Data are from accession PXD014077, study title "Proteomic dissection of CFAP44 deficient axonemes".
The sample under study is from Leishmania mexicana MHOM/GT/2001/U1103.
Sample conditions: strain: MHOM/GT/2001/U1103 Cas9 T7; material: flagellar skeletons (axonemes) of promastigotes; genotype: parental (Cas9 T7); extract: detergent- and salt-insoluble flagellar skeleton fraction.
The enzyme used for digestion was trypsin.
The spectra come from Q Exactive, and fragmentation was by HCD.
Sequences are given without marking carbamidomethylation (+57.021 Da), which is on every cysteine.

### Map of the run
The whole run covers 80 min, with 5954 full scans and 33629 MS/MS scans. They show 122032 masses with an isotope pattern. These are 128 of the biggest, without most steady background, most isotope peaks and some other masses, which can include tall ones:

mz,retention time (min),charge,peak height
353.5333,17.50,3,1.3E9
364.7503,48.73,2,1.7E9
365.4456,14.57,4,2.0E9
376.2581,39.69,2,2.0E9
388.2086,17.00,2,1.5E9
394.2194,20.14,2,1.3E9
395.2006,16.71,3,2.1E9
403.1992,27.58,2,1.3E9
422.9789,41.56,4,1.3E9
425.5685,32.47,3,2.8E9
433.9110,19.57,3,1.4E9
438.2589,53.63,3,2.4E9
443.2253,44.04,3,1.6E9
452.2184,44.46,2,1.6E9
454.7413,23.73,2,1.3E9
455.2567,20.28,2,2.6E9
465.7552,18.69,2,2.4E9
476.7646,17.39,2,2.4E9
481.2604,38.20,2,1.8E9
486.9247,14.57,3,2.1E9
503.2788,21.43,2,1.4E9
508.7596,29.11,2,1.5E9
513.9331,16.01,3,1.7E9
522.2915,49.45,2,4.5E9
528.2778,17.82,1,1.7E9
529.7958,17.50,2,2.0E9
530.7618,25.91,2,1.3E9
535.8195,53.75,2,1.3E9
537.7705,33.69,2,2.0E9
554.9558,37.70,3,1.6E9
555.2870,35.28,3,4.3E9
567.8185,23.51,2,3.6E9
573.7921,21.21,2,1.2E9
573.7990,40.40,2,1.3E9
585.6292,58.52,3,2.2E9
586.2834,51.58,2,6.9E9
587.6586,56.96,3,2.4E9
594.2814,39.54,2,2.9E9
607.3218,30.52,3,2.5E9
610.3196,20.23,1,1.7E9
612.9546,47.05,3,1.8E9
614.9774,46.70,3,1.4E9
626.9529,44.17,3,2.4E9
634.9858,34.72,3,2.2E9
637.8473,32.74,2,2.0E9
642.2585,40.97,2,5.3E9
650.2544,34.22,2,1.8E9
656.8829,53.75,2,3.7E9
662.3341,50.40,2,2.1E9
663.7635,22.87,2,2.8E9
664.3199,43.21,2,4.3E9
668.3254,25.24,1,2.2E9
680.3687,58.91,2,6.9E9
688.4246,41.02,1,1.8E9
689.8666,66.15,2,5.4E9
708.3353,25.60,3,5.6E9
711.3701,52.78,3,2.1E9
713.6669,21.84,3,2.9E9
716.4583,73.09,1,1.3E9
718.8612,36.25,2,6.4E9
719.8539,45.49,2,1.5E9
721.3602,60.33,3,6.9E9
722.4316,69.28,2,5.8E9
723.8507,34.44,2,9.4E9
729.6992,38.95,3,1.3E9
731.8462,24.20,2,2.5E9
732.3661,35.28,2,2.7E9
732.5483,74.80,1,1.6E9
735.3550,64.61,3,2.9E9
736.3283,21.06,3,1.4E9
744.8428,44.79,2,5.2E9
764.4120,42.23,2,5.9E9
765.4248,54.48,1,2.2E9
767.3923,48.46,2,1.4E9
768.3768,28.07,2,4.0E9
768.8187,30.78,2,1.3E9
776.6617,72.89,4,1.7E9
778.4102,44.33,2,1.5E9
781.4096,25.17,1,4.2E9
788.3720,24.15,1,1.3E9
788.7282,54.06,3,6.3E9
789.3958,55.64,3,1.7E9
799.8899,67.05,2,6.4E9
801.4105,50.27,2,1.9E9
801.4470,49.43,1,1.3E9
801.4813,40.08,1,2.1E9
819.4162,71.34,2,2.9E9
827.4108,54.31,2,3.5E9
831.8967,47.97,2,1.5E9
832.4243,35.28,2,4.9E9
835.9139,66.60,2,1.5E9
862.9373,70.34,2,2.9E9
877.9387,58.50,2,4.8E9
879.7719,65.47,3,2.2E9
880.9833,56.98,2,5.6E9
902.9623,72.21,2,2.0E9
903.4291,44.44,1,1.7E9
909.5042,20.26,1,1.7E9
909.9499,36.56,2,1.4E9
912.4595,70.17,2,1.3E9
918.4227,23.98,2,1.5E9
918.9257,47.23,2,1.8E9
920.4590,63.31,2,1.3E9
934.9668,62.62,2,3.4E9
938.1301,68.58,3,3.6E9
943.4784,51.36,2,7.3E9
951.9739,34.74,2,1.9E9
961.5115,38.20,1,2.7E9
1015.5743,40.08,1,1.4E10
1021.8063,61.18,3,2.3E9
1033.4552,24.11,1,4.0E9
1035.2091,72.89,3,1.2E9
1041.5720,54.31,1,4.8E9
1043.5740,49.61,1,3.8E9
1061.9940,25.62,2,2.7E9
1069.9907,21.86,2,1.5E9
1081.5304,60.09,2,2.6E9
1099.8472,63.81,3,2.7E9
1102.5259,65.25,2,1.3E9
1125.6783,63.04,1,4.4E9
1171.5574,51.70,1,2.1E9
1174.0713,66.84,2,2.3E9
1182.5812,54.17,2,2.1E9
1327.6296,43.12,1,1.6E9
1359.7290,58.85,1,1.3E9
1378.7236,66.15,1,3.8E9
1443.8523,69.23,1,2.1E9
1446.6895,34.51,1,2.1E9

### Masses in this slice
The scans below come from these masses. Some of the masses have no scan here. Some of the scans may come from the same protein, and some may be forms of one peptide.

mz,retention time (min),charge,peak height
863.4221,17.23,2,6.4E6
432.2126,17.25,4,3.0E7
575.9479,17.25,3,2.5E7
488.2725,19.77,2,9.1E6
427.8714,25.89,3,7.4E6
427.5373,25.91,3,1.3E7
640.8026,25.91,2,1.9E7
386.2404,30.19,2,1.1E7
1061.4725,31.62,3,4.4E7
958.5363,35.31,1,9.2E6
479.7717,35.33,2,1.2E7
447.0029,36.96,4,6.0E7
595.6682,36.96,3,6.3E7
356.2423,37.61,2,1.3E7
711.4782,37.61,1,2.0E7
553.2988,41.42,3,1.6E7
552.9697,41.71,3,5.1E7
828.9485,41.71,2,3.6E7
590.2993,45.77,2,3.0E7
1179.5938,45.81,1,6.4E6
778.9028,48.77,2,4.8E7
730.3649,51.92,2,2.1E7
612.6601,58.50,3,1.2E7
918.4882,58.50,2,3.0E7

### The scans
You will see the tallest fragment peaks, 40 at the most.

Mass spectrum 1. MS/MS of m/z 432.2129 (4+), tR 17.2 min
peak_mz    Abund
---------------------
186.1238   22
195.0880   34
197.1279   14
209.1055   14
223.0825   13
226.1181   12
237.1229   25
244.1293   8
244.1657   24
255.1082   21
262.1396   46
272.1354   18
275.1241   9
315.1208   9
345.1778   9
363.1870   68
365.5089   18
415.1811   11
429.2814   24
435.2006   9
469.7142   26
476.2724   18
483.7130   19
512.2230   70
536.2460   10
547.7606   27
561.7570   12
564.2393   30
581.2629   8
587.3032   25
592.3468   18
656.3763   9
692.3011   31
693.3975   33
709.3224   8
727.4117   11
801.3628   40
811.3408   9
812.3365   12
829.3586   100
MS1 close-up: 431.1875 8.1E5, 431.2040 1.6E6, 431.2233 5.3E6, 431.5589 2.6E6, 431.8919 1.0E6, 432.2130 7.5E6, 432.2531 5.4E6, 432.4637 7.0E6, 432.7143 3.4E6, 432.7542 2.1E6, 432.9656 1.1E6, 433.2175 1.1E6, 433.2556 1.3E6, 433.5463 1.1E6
Marked peaks: 262.1396 y2, 363.1870 y3, 476.2724 y4, 272.1354 b2, 435.2006 b3, 564.2393 b4, 692.3011 b5, 829.3586 b6, 415.1811 b6^2, 483.7130 b7^2, 512.2230 b8^2, 561.7570 b9^2, 244.1293 y2-18, 345.1778 y3-18, 587.3032 y5-17, 255.1082 b2-17, 811.3408 b6-18, 812.3365 b6-17, 536.2460 a4, 801.3628 a6, 195.0880 internal HG, 275.1241 internal HH
Proposed peptide: DRYEQHHGVQITDK
Confidence: confident, 99%
From: ATP-dependent Clp protease subunit, heat shock protein 100 (HSP100) (LMXM_08_29_1270, E9ALU6)

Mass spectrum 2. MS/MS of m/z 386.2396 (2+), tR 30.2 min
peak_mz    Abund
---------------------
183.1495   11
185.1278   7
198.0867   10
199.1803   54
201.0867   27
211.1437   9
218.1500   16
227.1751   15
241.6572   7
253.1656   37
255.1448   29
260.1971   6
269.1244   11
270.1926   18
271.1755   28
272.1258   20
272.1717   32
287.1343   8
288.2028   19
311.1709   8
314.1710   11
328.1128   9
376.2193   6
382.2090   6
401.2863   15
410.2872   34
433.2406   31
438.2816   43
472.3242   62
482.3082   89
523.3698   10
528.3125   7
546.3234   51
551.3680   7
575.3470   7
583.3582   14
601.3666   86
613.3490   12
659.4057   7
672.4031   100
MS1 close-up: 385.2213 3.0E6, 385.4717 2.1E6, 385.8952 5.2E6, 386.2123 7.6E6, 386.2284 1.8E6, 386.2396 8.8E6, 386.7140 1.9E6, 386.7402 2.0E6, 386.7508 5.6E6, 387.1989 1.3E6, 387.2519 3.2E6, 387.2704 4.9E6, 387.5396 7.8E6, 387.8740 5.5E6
Marked peaks: 288.2028 y2, 401.2863 y3, 472.3242 y4, 601.3666 y5, 672.4031 y6, 270.1926 y2-18, 271.1755 y2-17, 583.3582 y5-18, 272.1258 internal AEA, 314.1710 internal EAI
Proposed peptide: VAEAILR
Confidence: confident, 98%
From: ATP-dependent Clp protease subunit, heat shock protein 100 (HSP100) (LMXM_08_29_1270, E9ALU6)

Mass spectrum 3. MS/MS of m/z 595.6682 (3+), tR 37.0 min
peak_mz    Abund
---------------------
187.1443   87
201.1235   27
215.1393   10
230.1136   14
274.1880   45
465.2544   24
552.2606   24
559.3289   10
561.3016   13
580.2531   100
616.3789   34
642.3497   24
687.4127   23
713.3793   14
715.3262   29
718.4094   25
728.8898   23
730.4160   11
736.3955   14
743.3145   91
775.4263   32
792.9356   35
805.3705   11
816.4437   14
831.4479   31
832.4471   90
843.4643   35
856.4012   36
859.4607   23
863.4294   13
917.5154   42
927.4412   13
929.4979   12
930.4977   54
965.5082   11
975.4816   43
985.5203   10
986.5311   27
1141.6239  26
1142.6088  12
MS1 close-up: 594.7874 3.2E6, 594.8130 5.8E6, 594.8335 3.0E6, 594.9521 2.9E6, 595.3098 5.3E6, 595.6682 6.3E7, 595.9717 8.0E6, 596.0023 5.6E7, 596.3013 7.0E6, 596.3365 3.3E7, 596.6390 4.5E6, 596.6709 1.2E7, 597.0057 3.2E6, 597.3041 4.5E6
Marked peaks: 616.3789 y5, 1141.6239 y10, 736.3955 y13^2, 792.9356 y14^2, 843.4643 y15^2, 201.1235 b2
Proposed peptide: VTLSSRPAEIDALERK
Confidence: fairly confident, 90%
From: ATP-dependent Clp protease subunit, heat shock protein 100 (HSP100) (LMXM_08_29_1270, E9ALU6)
Further peaks fit a co-eluting peptide: RYMEYLAEQDRLAK/3 at m/z 595.97, with 580.2531 b4, 743.3145 b5, 856.4012 b6, 859.4607 y7, 927.4412 b7, 930.4977 y8

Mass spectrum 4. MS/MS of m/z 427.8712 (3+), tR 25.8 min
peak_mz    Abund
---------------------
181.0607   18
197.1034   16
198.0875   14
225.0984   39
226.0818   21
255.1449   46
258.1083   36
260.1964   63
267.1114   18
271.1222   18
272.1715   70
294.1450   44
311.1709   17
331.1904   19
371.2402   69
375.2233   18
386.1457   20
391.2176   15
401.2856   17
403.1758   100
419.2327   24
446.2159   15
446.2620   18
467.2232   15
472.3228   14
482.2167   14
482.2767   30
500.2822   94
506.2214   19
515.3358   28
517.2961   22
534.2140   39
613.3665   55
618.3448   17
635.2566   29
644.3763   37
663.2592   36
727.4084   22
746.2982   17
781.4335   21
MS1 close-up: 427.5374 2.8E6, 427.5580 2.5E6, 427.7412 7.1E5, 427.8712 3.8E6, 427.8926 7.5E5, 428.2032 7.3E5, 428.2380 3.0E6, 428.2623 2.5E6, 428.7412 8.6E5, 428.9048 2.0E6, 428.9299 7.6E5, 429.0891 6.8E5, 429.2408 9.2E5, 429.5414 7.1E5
Marked peaks: 260.1964 y2, 375.2233 y3, 446.2620 y4, 517.2961 y5, 618.3448 y6, 403.1758 b3, 534.2140 b4, 663.2592 b5, 271.1222 b2-17, 386.1457 b3-17, 746.2982 b6-18, 506.2214 a4, 258.1083 internal AAD
Proposed peptide: MRDMETAADLK with an M+1 precursor
Confidence: confident, 99%
From: ATP-dependent Clp protease subunit, heat shock protein 100 (HSP100) (LMXM_08_29_1270, E9ALU6)

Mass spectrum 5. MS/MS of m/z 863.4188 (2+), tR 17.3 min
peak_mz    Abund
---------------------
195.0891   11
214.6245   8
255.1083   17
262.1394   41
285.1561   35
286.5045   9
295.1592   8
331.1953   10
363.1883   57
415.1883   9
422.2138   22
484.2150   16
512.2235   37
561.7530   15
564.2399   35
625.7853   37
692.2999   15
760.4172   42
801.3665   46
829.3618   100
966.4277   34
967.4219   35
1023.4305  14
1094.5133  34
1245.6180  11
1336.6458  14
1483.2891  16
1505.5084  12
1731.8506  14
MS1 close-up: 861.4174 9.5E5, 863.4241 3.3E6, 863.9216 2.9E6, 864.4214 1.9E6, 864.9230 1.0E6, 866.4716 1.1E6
Same neutral mass as scan 1, in a different charge state and at about the same time. Shared peaks include scan 1's b4, b5, b6, b8^2, b9^2, y2 and y3.
Marked peaks: 262.1394 y2, 363.1883 y3, 760.4172 y7, 564.2399 b4, 692.2999 b5, 829.3618 b6, 966.4277 b7, 1023.4305 b8, 512.2235 b8^2, 561.7530 b9^2, 625.7853 b10^2, 255.1083 b2-17, 801.3665 a6, 195.0891 internal HG, 285.1561 internal GVQ, 422.2138 internal HGVQ
Proposed peptide: DRYEQHHGVQITDK
Confidence: confident, 99%
From: ATP-dependent Clp protease subunit, heat shock protein 100 (HSP100) (LMXM_08_29_1270, E9ALU6)

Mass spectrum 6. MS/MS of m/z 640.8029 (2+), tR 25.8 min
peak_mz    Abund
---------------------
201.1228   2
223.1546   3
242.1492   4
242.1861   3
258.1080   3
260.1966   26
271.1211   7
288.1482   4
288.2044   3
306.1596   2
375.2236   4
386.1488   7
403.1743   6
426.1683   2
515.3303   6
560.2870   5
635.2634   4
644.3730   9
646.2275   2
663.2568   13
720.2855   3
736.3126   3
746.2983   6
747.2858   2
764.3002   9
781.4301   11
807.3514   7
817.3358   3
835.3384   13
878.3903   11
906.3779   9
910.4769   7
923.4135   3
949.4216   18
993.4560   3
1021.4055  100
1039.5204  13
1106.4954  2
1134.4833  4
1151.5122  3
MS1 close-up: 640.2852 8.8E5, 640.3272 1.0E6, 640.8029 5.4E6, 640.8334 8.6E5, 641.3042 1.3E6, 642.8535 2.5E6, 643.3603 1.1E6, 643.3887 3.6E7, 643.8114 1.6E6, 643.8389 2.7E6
Marked peaks: 260.1966 y2, 375.2236 y3, 993.4560 y9, 288.1482 b2, 403.1743 b3, 663.2568 b5, 764.3002 b6, 835.3384 b7, 906.3779 b8, 1021.4055 b9, 1134.4833 b10, 242.1861 y2-18, 271.1211 b2-17, 386.1488 b3-17, 646.2275 b5-17, 746.2983 b6-18, 747.2858 b6-17, 817.3358 b7-18, 635.2634 a5, 736.3126 a6, 807.3514 a7, 1106.4954 a10, 258.1080 internal AAD
Proposed peptide: MRDMETAADLK
Confidence: confident, 99%
From: ATP-dependent Clp protease subunit, heat shock protein 100 (HSP100) (LMXM_08_29_1270, E9ALU6)

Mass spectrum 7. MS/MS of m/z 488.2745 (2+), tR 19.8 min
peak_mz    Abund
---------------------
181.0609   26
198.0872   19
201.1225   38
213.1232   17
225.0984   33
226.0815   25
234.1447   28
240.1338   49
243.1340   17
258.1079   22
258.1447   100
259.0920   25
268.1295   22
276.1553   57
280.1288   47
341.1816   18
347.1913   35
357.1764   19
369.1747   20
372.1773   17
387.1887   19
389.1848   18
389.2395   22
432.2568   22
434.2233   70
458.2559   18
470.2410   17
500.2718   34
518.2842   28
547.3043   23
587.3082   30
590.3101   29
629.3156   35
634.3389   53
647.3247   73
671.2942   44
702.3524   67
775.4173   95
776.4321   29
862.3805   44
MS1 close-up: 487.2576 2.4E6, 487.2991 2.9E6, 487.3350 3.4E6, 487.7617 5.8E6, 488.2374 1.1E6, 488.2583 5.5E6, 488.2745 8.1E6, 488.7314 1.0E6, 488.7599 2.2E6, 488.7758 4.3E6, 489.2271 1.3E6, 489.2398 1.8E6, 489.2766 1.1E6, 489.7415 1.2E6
Marked peaks: 276.1553 y2, 389.2395 y3, 518.2842 y4, 647.3247 y5, 775.4173 y6, 201.1225 b2, 458.2559 b4, 587.3082 b5, 258.1447 y2-18, 500.2718 y4-18, 629.3156 y5-18, 369.1747 internal KEE-18, 372.1773 internal EEI, 387.1887 internal KEE
Proposed peptide: SLKEEIEK
Confidence: confident, 99%
From: ATP-dependent Clp protease subunit, heat shock protein 100 (HSP100) (LMXM_08_29_1270, E9ALU6)

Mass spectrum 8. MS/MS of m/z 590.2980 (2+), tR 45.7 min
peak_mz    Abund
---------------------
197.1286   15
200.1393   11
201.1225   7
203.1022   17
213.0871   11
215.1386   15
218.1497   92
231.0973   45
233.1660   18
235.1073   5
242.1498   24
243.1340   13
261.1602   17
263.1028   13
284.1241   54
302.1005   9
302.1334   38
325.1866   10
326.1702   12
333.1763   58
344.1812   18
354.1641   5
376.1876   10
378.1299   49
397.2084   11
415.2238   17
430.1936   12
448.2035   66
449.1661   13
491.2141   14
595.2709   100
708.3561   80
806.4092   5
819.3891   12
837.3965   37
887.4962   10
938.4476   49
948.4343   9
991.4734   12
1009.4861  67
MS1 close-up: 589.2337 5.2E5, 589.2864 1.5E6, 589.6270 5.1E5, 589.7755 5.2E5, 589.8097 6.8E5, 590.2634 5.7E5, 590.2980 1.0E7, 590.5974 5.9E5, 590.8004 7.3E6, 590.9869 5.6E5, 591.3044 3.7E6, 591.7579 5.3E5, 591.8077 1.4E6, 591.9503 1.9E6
Marked peaks: 218.1497 y2, 333.1763 y3, 448.2035 y4, 595.2709 y5, 708.3561 y6, 837.3965 y7, 938.4476 y8, 1009.4861 y9, 242.1498 b3, 200.1393 y2-18, 201.1225 y2-17, 430.1936 y4-18, 819.3891 y7-18, 991.4734 y9-18, 325.1866 b4-18, 203.1022 internal TE-28, 213.0871 internal TE-18, 215.1386 internal EL-28, 231.0973 internal TE, 233.1660 internal LF-28, 235.1073 internal FD-28, 243.1340 internal EL, 261.1602 internal LF, 263.1028 internal FD, 284.1241 internal ATE-18, 302.1005 internal DDA, 302.1334 internal ATE, 326.1702 internal TEL-18, 344.1812 internal TEL, 376.1876 internal LFD, 378.1299 internal FDD, 449.1661 internal FDDA, 491.2141 internal LFDD
Proposed peptide: AVATELFDDAK
Confidence: confident, 99%
From: ATP-dependent Clp protease subunit, heat shock protein 100 (HSP100) (LMXM_08_29_1270, E9ALU6)

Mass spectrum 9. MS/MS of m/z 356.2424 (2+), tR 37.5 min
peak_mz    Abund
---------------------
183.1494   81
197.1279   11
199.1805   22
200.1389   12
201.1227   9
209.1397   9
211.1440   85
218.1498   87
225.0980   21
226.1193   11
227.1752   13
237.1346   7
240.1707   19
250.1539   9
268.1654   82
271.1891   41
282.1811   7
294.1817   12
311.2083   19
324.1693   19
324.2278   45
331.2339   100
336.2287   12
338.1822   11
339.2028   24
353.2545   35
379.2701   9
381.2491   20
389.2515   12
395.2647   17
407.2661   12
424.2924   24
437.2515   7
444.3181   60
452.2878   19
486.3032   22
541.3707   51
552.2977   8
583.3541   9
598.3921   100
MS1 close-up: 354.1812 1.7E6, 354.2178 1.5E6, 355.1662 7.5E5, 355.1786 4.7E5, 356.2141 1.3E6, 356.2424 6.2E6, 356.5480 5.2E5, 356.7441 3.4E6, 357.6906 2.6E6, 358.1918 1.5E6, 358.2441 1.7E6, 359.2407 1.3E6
Marked peaks: 218.1498 y2, 331.2339 y3, 444.3181 y4, 541.3707 y5, 271.1891 y5^2, 598.3921 y6, 268.1654 b3, 381.2491 b4, 200.1389 y2-18, 201.1227 y2-17, 250.1539 b3-18, 240.1707 a3, 353.2545 a4, 183.1494 internal PL-28, 199.1805 internal LL-28, 211.1440 internal PL, 227.1752 internal LL, 324.2278 internal PLL, 395.2647 internal PLLA
Proposed peptide: LGPLLAK
Confidence: confident, 99%
From: ATP-dependent Clp protease subunit, heat shock protein 100 (HSP100) (LMXM_08_29_1270, E9ALU6)

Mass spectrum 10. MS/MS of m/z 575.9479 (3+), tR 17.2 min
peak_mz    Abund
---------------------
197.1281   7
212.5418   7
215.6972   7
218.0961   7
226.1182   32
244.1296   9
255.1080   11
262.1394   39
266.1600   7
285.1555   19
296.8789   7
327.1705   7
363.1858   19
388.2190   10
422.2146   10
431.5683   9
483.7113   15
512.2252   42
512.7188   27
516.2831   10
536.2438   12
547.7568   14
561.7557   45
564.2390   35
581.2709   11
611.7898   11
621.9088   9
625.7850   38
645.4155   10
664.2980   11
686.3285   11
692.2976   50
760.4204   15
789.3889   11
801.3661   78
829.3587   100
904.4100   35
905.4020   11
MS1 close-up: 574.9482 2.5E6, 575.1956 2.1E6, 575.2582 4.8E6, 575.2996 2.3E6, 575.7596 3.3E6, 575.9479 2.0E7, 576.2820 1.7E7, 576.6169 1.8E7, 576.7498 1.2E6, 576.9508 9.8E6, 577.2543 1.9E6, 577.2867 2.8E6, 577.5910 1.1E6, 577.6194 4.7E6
The same neutral mass as scan 1, at another charge and at about the same time. Recurring here: that scan's b4, b5, b6, b7^2, b8^2, b9^2, y2 and y3.
Marked peaks: 262.1394 y2, 363.1858 y3, 760.4204 y7, 564.2390 b4, 692.2976 b5, 829.3587 b6, 483.7113 b7^2, 512.2252 b8^2, 561.7557 b9^2, 625.7850 b10^2, 244.1296 y2-18, 255.1080 b2-17, 536.2438 a4, 801.3661 a6, 285.1555 internal GVQ, 422.2146 internal HGVQ
Proposed peptide: DRYEQHHGVQITDK
Confidence: confident, 99%
From: ATP-dependent Clp protease subunit, heat shock protein 100 (HSP100) (LMXM_08_29_1270, E9ALU6)

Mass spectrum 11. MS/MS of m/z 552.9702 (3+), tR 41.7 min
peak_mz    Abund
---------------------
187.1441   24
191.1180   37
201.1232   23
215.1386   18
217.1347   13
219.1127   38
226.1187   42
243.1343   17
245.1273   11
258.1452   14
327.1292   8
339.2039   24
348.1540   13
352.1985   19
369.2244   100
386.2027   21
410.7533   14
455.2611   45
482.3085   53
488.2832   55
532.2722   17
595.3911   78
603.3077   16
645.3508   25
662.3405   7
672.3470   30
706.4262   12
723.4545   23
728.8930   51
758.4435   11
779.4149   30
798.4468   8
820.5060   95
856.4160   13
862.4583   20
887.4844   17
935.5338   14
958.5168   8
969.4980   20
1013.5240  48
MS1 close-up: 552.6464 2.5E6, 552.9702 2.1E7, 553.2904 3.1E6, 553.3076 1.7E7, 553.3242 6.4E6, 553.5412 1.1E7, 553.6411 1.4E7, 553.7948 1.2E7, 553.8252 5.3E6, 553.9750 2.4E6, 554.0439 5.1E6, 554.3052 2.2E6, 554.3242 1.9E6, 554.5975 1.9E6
Against scan 3, the neutral mass is about 128.09 Da lighter. The peaks in common include that scan's b2. Shifted by that mass, divided by the ion's charge: scan 3's y5 to 488.2832 (y4 here), y10 to 1013.5240 (y9 here), y13^2 to 672.3470 (y12^2 here), y14^2 to 728.8930 (y13^2 here), y15^2 to 779.4149 (y14^2 here).
Marked peaks: 488.2832 y4, 603.3077 y5, 1013.5240 y9, 672.3470 y12^2, 728.8930 y13^2, 779.4149 y14^2, 201.1232 b2
Proposed peptide: VTLSSRPAEIDALER
Confidence: fairly confident, 90%
From: ATP-dependent Clp protease subunit, heat shock protein 100 (HSP100) (LMXM_08_29_1270, E9ALU6)
Further peaks fit a co-eluting peptide: AVDPQLLPPR/2 at m/z 553.32, with 369.2244 y3, 482.3085 y4, 595.3911 y5, 723.4545 y6, 820.5060 y7, 935.5338 y8

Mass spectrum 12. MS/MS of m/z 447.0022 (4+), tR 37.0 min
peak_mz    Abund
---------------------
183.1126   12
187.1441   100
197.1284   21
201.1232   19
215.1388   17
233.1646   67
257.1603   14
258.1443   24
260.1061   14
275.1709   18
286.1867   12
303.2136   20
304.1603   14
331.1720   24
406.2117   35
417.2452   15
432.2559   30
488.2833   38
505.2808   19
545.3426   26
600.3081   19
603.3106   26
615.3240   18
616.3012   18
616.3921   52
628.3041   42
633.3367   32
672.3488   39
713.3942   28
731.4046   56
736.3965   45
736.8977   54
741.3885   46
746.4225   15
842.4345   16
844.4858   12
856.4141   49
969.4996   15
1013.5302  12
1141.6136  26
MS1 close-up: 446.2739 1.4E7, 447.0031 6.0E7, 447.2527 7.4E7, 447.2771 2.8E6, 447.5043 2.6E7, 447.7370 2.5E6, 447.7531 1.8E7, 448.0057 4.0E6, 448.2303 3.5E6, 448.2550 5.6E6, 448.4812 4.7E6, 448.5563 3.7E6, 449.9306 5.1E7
Same neutral mass as scan 3, in a different charge state and at about the same time. Shared peaks include scan 3's b2, y10 and y13^2.
Marked peaks: 303.2136 y2, 432.2559 y3, 545.3426 y4, 731.4046 y6, 844.4858 y7, 1141.6136 y10, 736.3965 y13^2, 201.1232 b2, 286.1867 y2-17, 713.3942 y6-18, 183.1126 b2-18, 331.1720 internal SSR, 736.8977 y13^2 13C
Proposed peptide: VTLSSRPAEIDALERK
Confidence: confident, 99%
From: ATP-dependent Clp protease subunit, heat shock protein 100 (HSP100) (LMXM_08_29_1270, E9ALU6)

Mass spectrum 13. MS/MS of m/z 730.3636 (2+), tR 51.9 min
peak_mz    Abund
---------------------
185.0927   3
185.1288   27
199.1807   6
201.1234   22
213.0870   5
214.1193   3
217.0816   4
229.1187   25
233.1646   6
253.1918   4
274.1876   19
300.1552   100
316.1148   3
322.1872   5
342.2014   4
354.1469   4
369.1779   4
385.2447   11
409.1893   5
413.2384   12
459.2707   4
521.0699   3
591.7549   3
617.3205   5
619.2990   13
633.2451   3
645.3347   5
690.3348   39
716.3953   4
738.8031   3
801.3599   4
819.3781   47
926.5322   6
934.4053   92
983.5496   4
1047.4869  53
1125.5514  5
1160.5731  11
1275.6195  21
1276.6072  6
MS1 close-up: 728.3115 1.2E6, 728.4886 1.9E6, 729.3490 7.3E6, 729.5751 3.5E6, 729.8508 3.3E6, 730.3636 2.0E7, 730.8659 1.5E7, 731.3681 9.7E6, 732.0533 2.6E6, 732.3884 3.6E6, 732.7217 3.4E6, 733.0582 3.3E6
Marked peaks: 274.1876 y2, 459.2707 y4, 619.2990 y5, 690.3348 y6, 819.3781 y7, 934.4053 y8, 1047.4869 y9, 1160.5731 y10, 185.1288 b2, 300.1552 b3, 413.2384 b4, 801.3599 y7-18, 385.2447 a4, 201.1234 internal ID-28, 214.1193 internal NV, 229.1187 internal ID, 316.1148 internal DEA, 342.2014 internal IDL
Proposed peptide: AIDLIDEACANVR
Confidence: confident, 99%
From: ATP-dependent Clp protease subunit, heat shock protein 100 (HSP100) (LMXM_08_29_1270, E9ALU6)

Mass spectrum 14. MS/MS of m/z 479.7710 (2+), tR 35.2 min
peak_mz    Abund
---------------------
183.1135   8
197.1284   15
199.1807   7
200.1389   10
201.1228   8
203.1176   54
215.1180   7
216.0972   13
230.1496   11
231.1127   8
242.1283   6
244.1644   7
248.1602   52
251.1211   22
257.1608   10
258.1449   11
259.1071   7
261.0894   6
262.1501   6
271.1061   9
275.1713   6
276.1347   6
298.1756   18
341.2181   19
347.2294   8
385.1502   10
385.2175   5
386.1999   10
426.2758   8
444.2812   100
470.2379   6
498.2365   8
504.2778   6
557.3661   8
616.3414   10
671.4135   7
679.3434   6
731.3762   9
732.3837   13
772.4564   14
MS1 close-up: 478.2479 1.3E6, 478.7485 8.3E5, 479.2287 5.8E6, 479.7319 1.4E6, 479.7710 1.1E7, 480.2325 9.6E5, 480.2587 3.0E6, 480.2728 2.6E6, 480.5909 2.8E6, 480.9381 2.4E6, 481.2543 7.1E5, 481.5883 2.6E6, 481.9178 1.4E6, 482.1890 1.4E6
Marked peaks: 248.1602 y2, 347.2294 y3, 444.2812 y4, 557.3661 y5, 671.4135 y6, 772.4564 y7, 230.1496 y2-18, 426.2758 y4-18, 385.1502 b3-17, 498.2365 b4-17, 183.1135 internal VT-18, 197.1284 internal PV, 201.1228 internal VT, 216.0972 internal TN, 298.1756 internal PVT
Proposed peptide: WTNIPVTK
Confidence: confident, 99%
From: ATP-dependent Clp protease subunit, heat shock protein 100 (HSP100) (LMXM_08_29_1270, E9ALU6)

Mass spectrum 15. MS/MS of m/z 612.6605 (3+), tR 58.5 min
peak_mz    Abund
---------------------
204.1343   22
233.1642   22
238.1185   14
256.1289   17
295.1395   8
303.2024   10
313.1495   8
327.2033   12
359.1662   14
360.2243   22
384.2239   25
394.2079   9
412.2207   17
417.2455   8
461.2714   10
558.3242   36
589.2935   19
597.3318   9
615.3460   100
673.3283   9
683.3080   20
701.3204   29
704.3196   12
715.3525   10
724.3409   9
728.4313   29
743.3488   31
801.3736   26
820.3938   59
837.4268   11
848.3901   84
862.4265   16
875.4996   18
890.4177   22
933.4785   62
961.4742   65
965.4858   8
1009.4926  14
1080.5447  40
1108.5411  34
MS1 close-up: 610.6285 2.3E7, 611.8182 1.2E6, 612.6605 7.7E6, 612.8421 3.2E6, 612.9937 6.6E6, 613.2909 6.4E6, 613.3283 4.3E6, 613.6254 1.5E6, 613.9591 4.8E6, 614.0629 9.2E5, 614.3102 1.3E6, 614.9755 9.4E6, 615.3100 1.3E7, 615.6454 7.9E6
Marked peaks: 204.1343 y2, 303.2024 y3, 360.2243 y4, 461.2714 y5, 558.3242 y6, 615.3460 y7, 728.4313 y8, 875.4996 y9, 359.1662 b3, 701.3204 b7, 848.3901 b8, 961.4742 b9, 1108.5411 b10, 597.3318 y7-18, 683.3080 b7-18, 673.3283 a7, 820.3938 a8, 933.4785 a9, 1080.5447 a10, 238.1185 internal PTG-18, 256.1289 internal PTG, 313.1495 internal GPTG, 412.2207 internal PTGVG
Proposed peptide: SDRPTGSFLFLGPTGVGK
Confidence: confident, 99%
From: ATP-dependent Clp protease subunit, heat shock protein 100 (HSP100) (LMXM_08_29_1270, E9ALU6)
Further peaks fit a co-eluting peptide: RPCLSEFFPDGDELR/3 at m/z 613.29, with 417.2455 y3, 589.2935 y5, 704.3196 y6, 743.3488 b6, 801.3736 y7, 890.4177 b7

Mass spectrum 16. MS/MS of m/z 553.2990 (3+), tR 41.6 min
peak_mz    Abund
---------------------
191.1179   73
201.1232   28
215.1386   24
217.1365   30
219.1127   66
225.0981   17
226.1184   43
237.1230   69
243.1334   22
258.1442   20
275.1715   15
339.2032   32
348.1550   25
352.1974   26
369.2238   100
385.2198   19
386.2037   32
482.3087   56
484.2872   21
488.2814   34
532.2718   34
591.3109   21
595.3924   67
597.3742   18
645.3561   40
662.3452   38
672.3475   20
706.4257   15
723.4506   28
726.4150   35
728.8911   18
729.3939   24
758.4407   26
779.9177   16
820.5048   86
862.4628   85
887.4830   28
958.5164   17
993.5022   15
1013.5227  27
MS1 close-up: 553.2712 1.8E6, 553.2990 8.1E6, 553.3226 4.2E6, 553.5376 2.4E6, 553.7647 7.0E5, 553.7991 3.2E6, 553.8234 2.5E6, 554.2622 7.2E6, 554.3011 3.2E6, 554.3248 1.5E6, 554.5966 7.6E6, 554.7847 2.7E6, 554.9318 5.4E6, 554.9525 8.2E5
Marked peaks: none made
Proposed peptide: unknown

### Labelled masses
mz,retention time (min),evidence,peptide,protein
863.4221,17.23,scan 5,DRYEQHHGVQITDK,"ATP-dependent Clp protease subunit, heat shock protein 100 (HSP100) (E9ALU6)"
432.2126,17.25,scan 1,DRYEQHHGVQITDK,"ATP-dependent Clp protease subunit, heat shock protein 100 (HSP100) (E9ALU6)"
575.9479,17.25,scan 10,DRYEQHHGVQITDK,"ATP-dependent Clp protease subunit, heat shock protein 100 (HSP100) (E9ALU6)"
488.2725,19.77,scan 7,SLKEEIEK,"ATP-dependent Clp protease subunit, heat shock protein 100 (HSP100) (E9ALU6)"
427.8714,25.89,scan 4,MRDMETAADLK with an M+1 precursor,"ATP-dependent Clp protease subunit, heat shock protein 100 (HSP100) (E9ALU6)"
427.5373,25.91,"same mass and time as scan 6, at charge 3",MRDMETAADLK,"ATP-dependent Clp protease subunit, heat shock protein 100 (HSP100) (E9ALU6)"
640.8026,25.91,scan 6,MRDMETAADLK,"ATP-dependent Clp protease subunit, heat shock protein 100 (HSP100) (E9ALU6)"
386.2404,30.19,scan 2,VAEAILR,"ATP-dependent Clp protease subunit, heat shock protein 100 (HSP100) (E9ALU6)"
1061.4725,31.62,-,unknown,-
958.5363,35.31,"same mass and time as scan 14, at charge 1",WTNIPVTK,"ATP-dependent Clp protease subunit, heat shock protein 100 (HSP100) (E9ALU6)"
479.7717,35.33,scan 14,WTNIPVTK,"ATP-dependent Clp protease subunit, heat shock protein 100 (HSP100) (E9ALU6)"
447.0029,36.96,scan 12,VTLSSRPAEIDALERK,"ATP-dependent Clp protease subunit, heat shock protein 100 (HSP100) (E9ALU6)"
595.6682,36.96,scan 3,VTLSSRPAEIDALERK,"ATP-dependent Clp protease subunit, heat shock protein 100 (HSP100) (E9ALU6)"
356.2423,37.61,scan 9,LGPLLAK,"ATP-dependent Clp protease subunit, heat shock protein 100 (HSP100) (E9ALU6)"
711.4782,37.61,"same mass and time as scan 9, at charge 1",LGPLLAK,"ATP-dependent Clp protease subunit, heat shock protein 100 (HSP100) (E9ALU6)"
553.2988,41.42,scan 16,unknown,-
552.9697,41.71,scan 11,VTLSSRPAEIDALER,"ATP-dependent Clp protease subunit, heat shock protein 100 (HSP100) (E9ALU6)"
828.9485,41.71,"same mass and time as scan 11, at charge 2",VTLSSRPAEIDALER,"ATP-dependent Clp protease subunit, heat shock protein 100 (HSP100) (E9ALU6)"
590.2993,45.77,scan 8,AVATELFDDAK,"ATP-dependent Clp protease subunit, heat shock protein 100 (HSP100) (E9ALU6)"
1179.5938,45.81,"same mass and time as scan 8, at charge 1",AVATELFDDAK,"ATP-dependent Clp protease subunit, heat shock protein 100 (HSP100) (E9ALU6)"
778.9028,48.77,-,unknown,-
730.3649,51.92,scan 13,AIDLIDEACANVR,"ATP-dependent Clp protease subunit, heat shock protein 100 (HSP100) (E9ALU6)"
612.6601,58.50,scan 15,SDRPTGSFLFLGPTGVGK,"ATP-dependent Clp protease subunit, heat shock protein 100 (HSP100) (E9ALU6)"
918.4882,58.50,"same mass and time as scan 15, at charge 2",SDRPTGSFLFLGPTGVGK,"ATP-dependent Clp protease subunit, heat shock protein 100 (HSP100) (E9ALU6)"

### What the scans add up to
- Scans 1, 2, 3, 4, 5, 6, 7, 8, 9, 10, 11, 12, 13, 14 and 15: 11 peptides of ATP-dependent Clp protease subunit, heat shock protein 100 (HSP100) (LMXM_08_29_1270, E9ALU6). These scans cover residues 354-367, 389-417, 454-460, 491-501, 514-521, 543-550, 580-586, 594-611 and 617-627 of its 865 residues.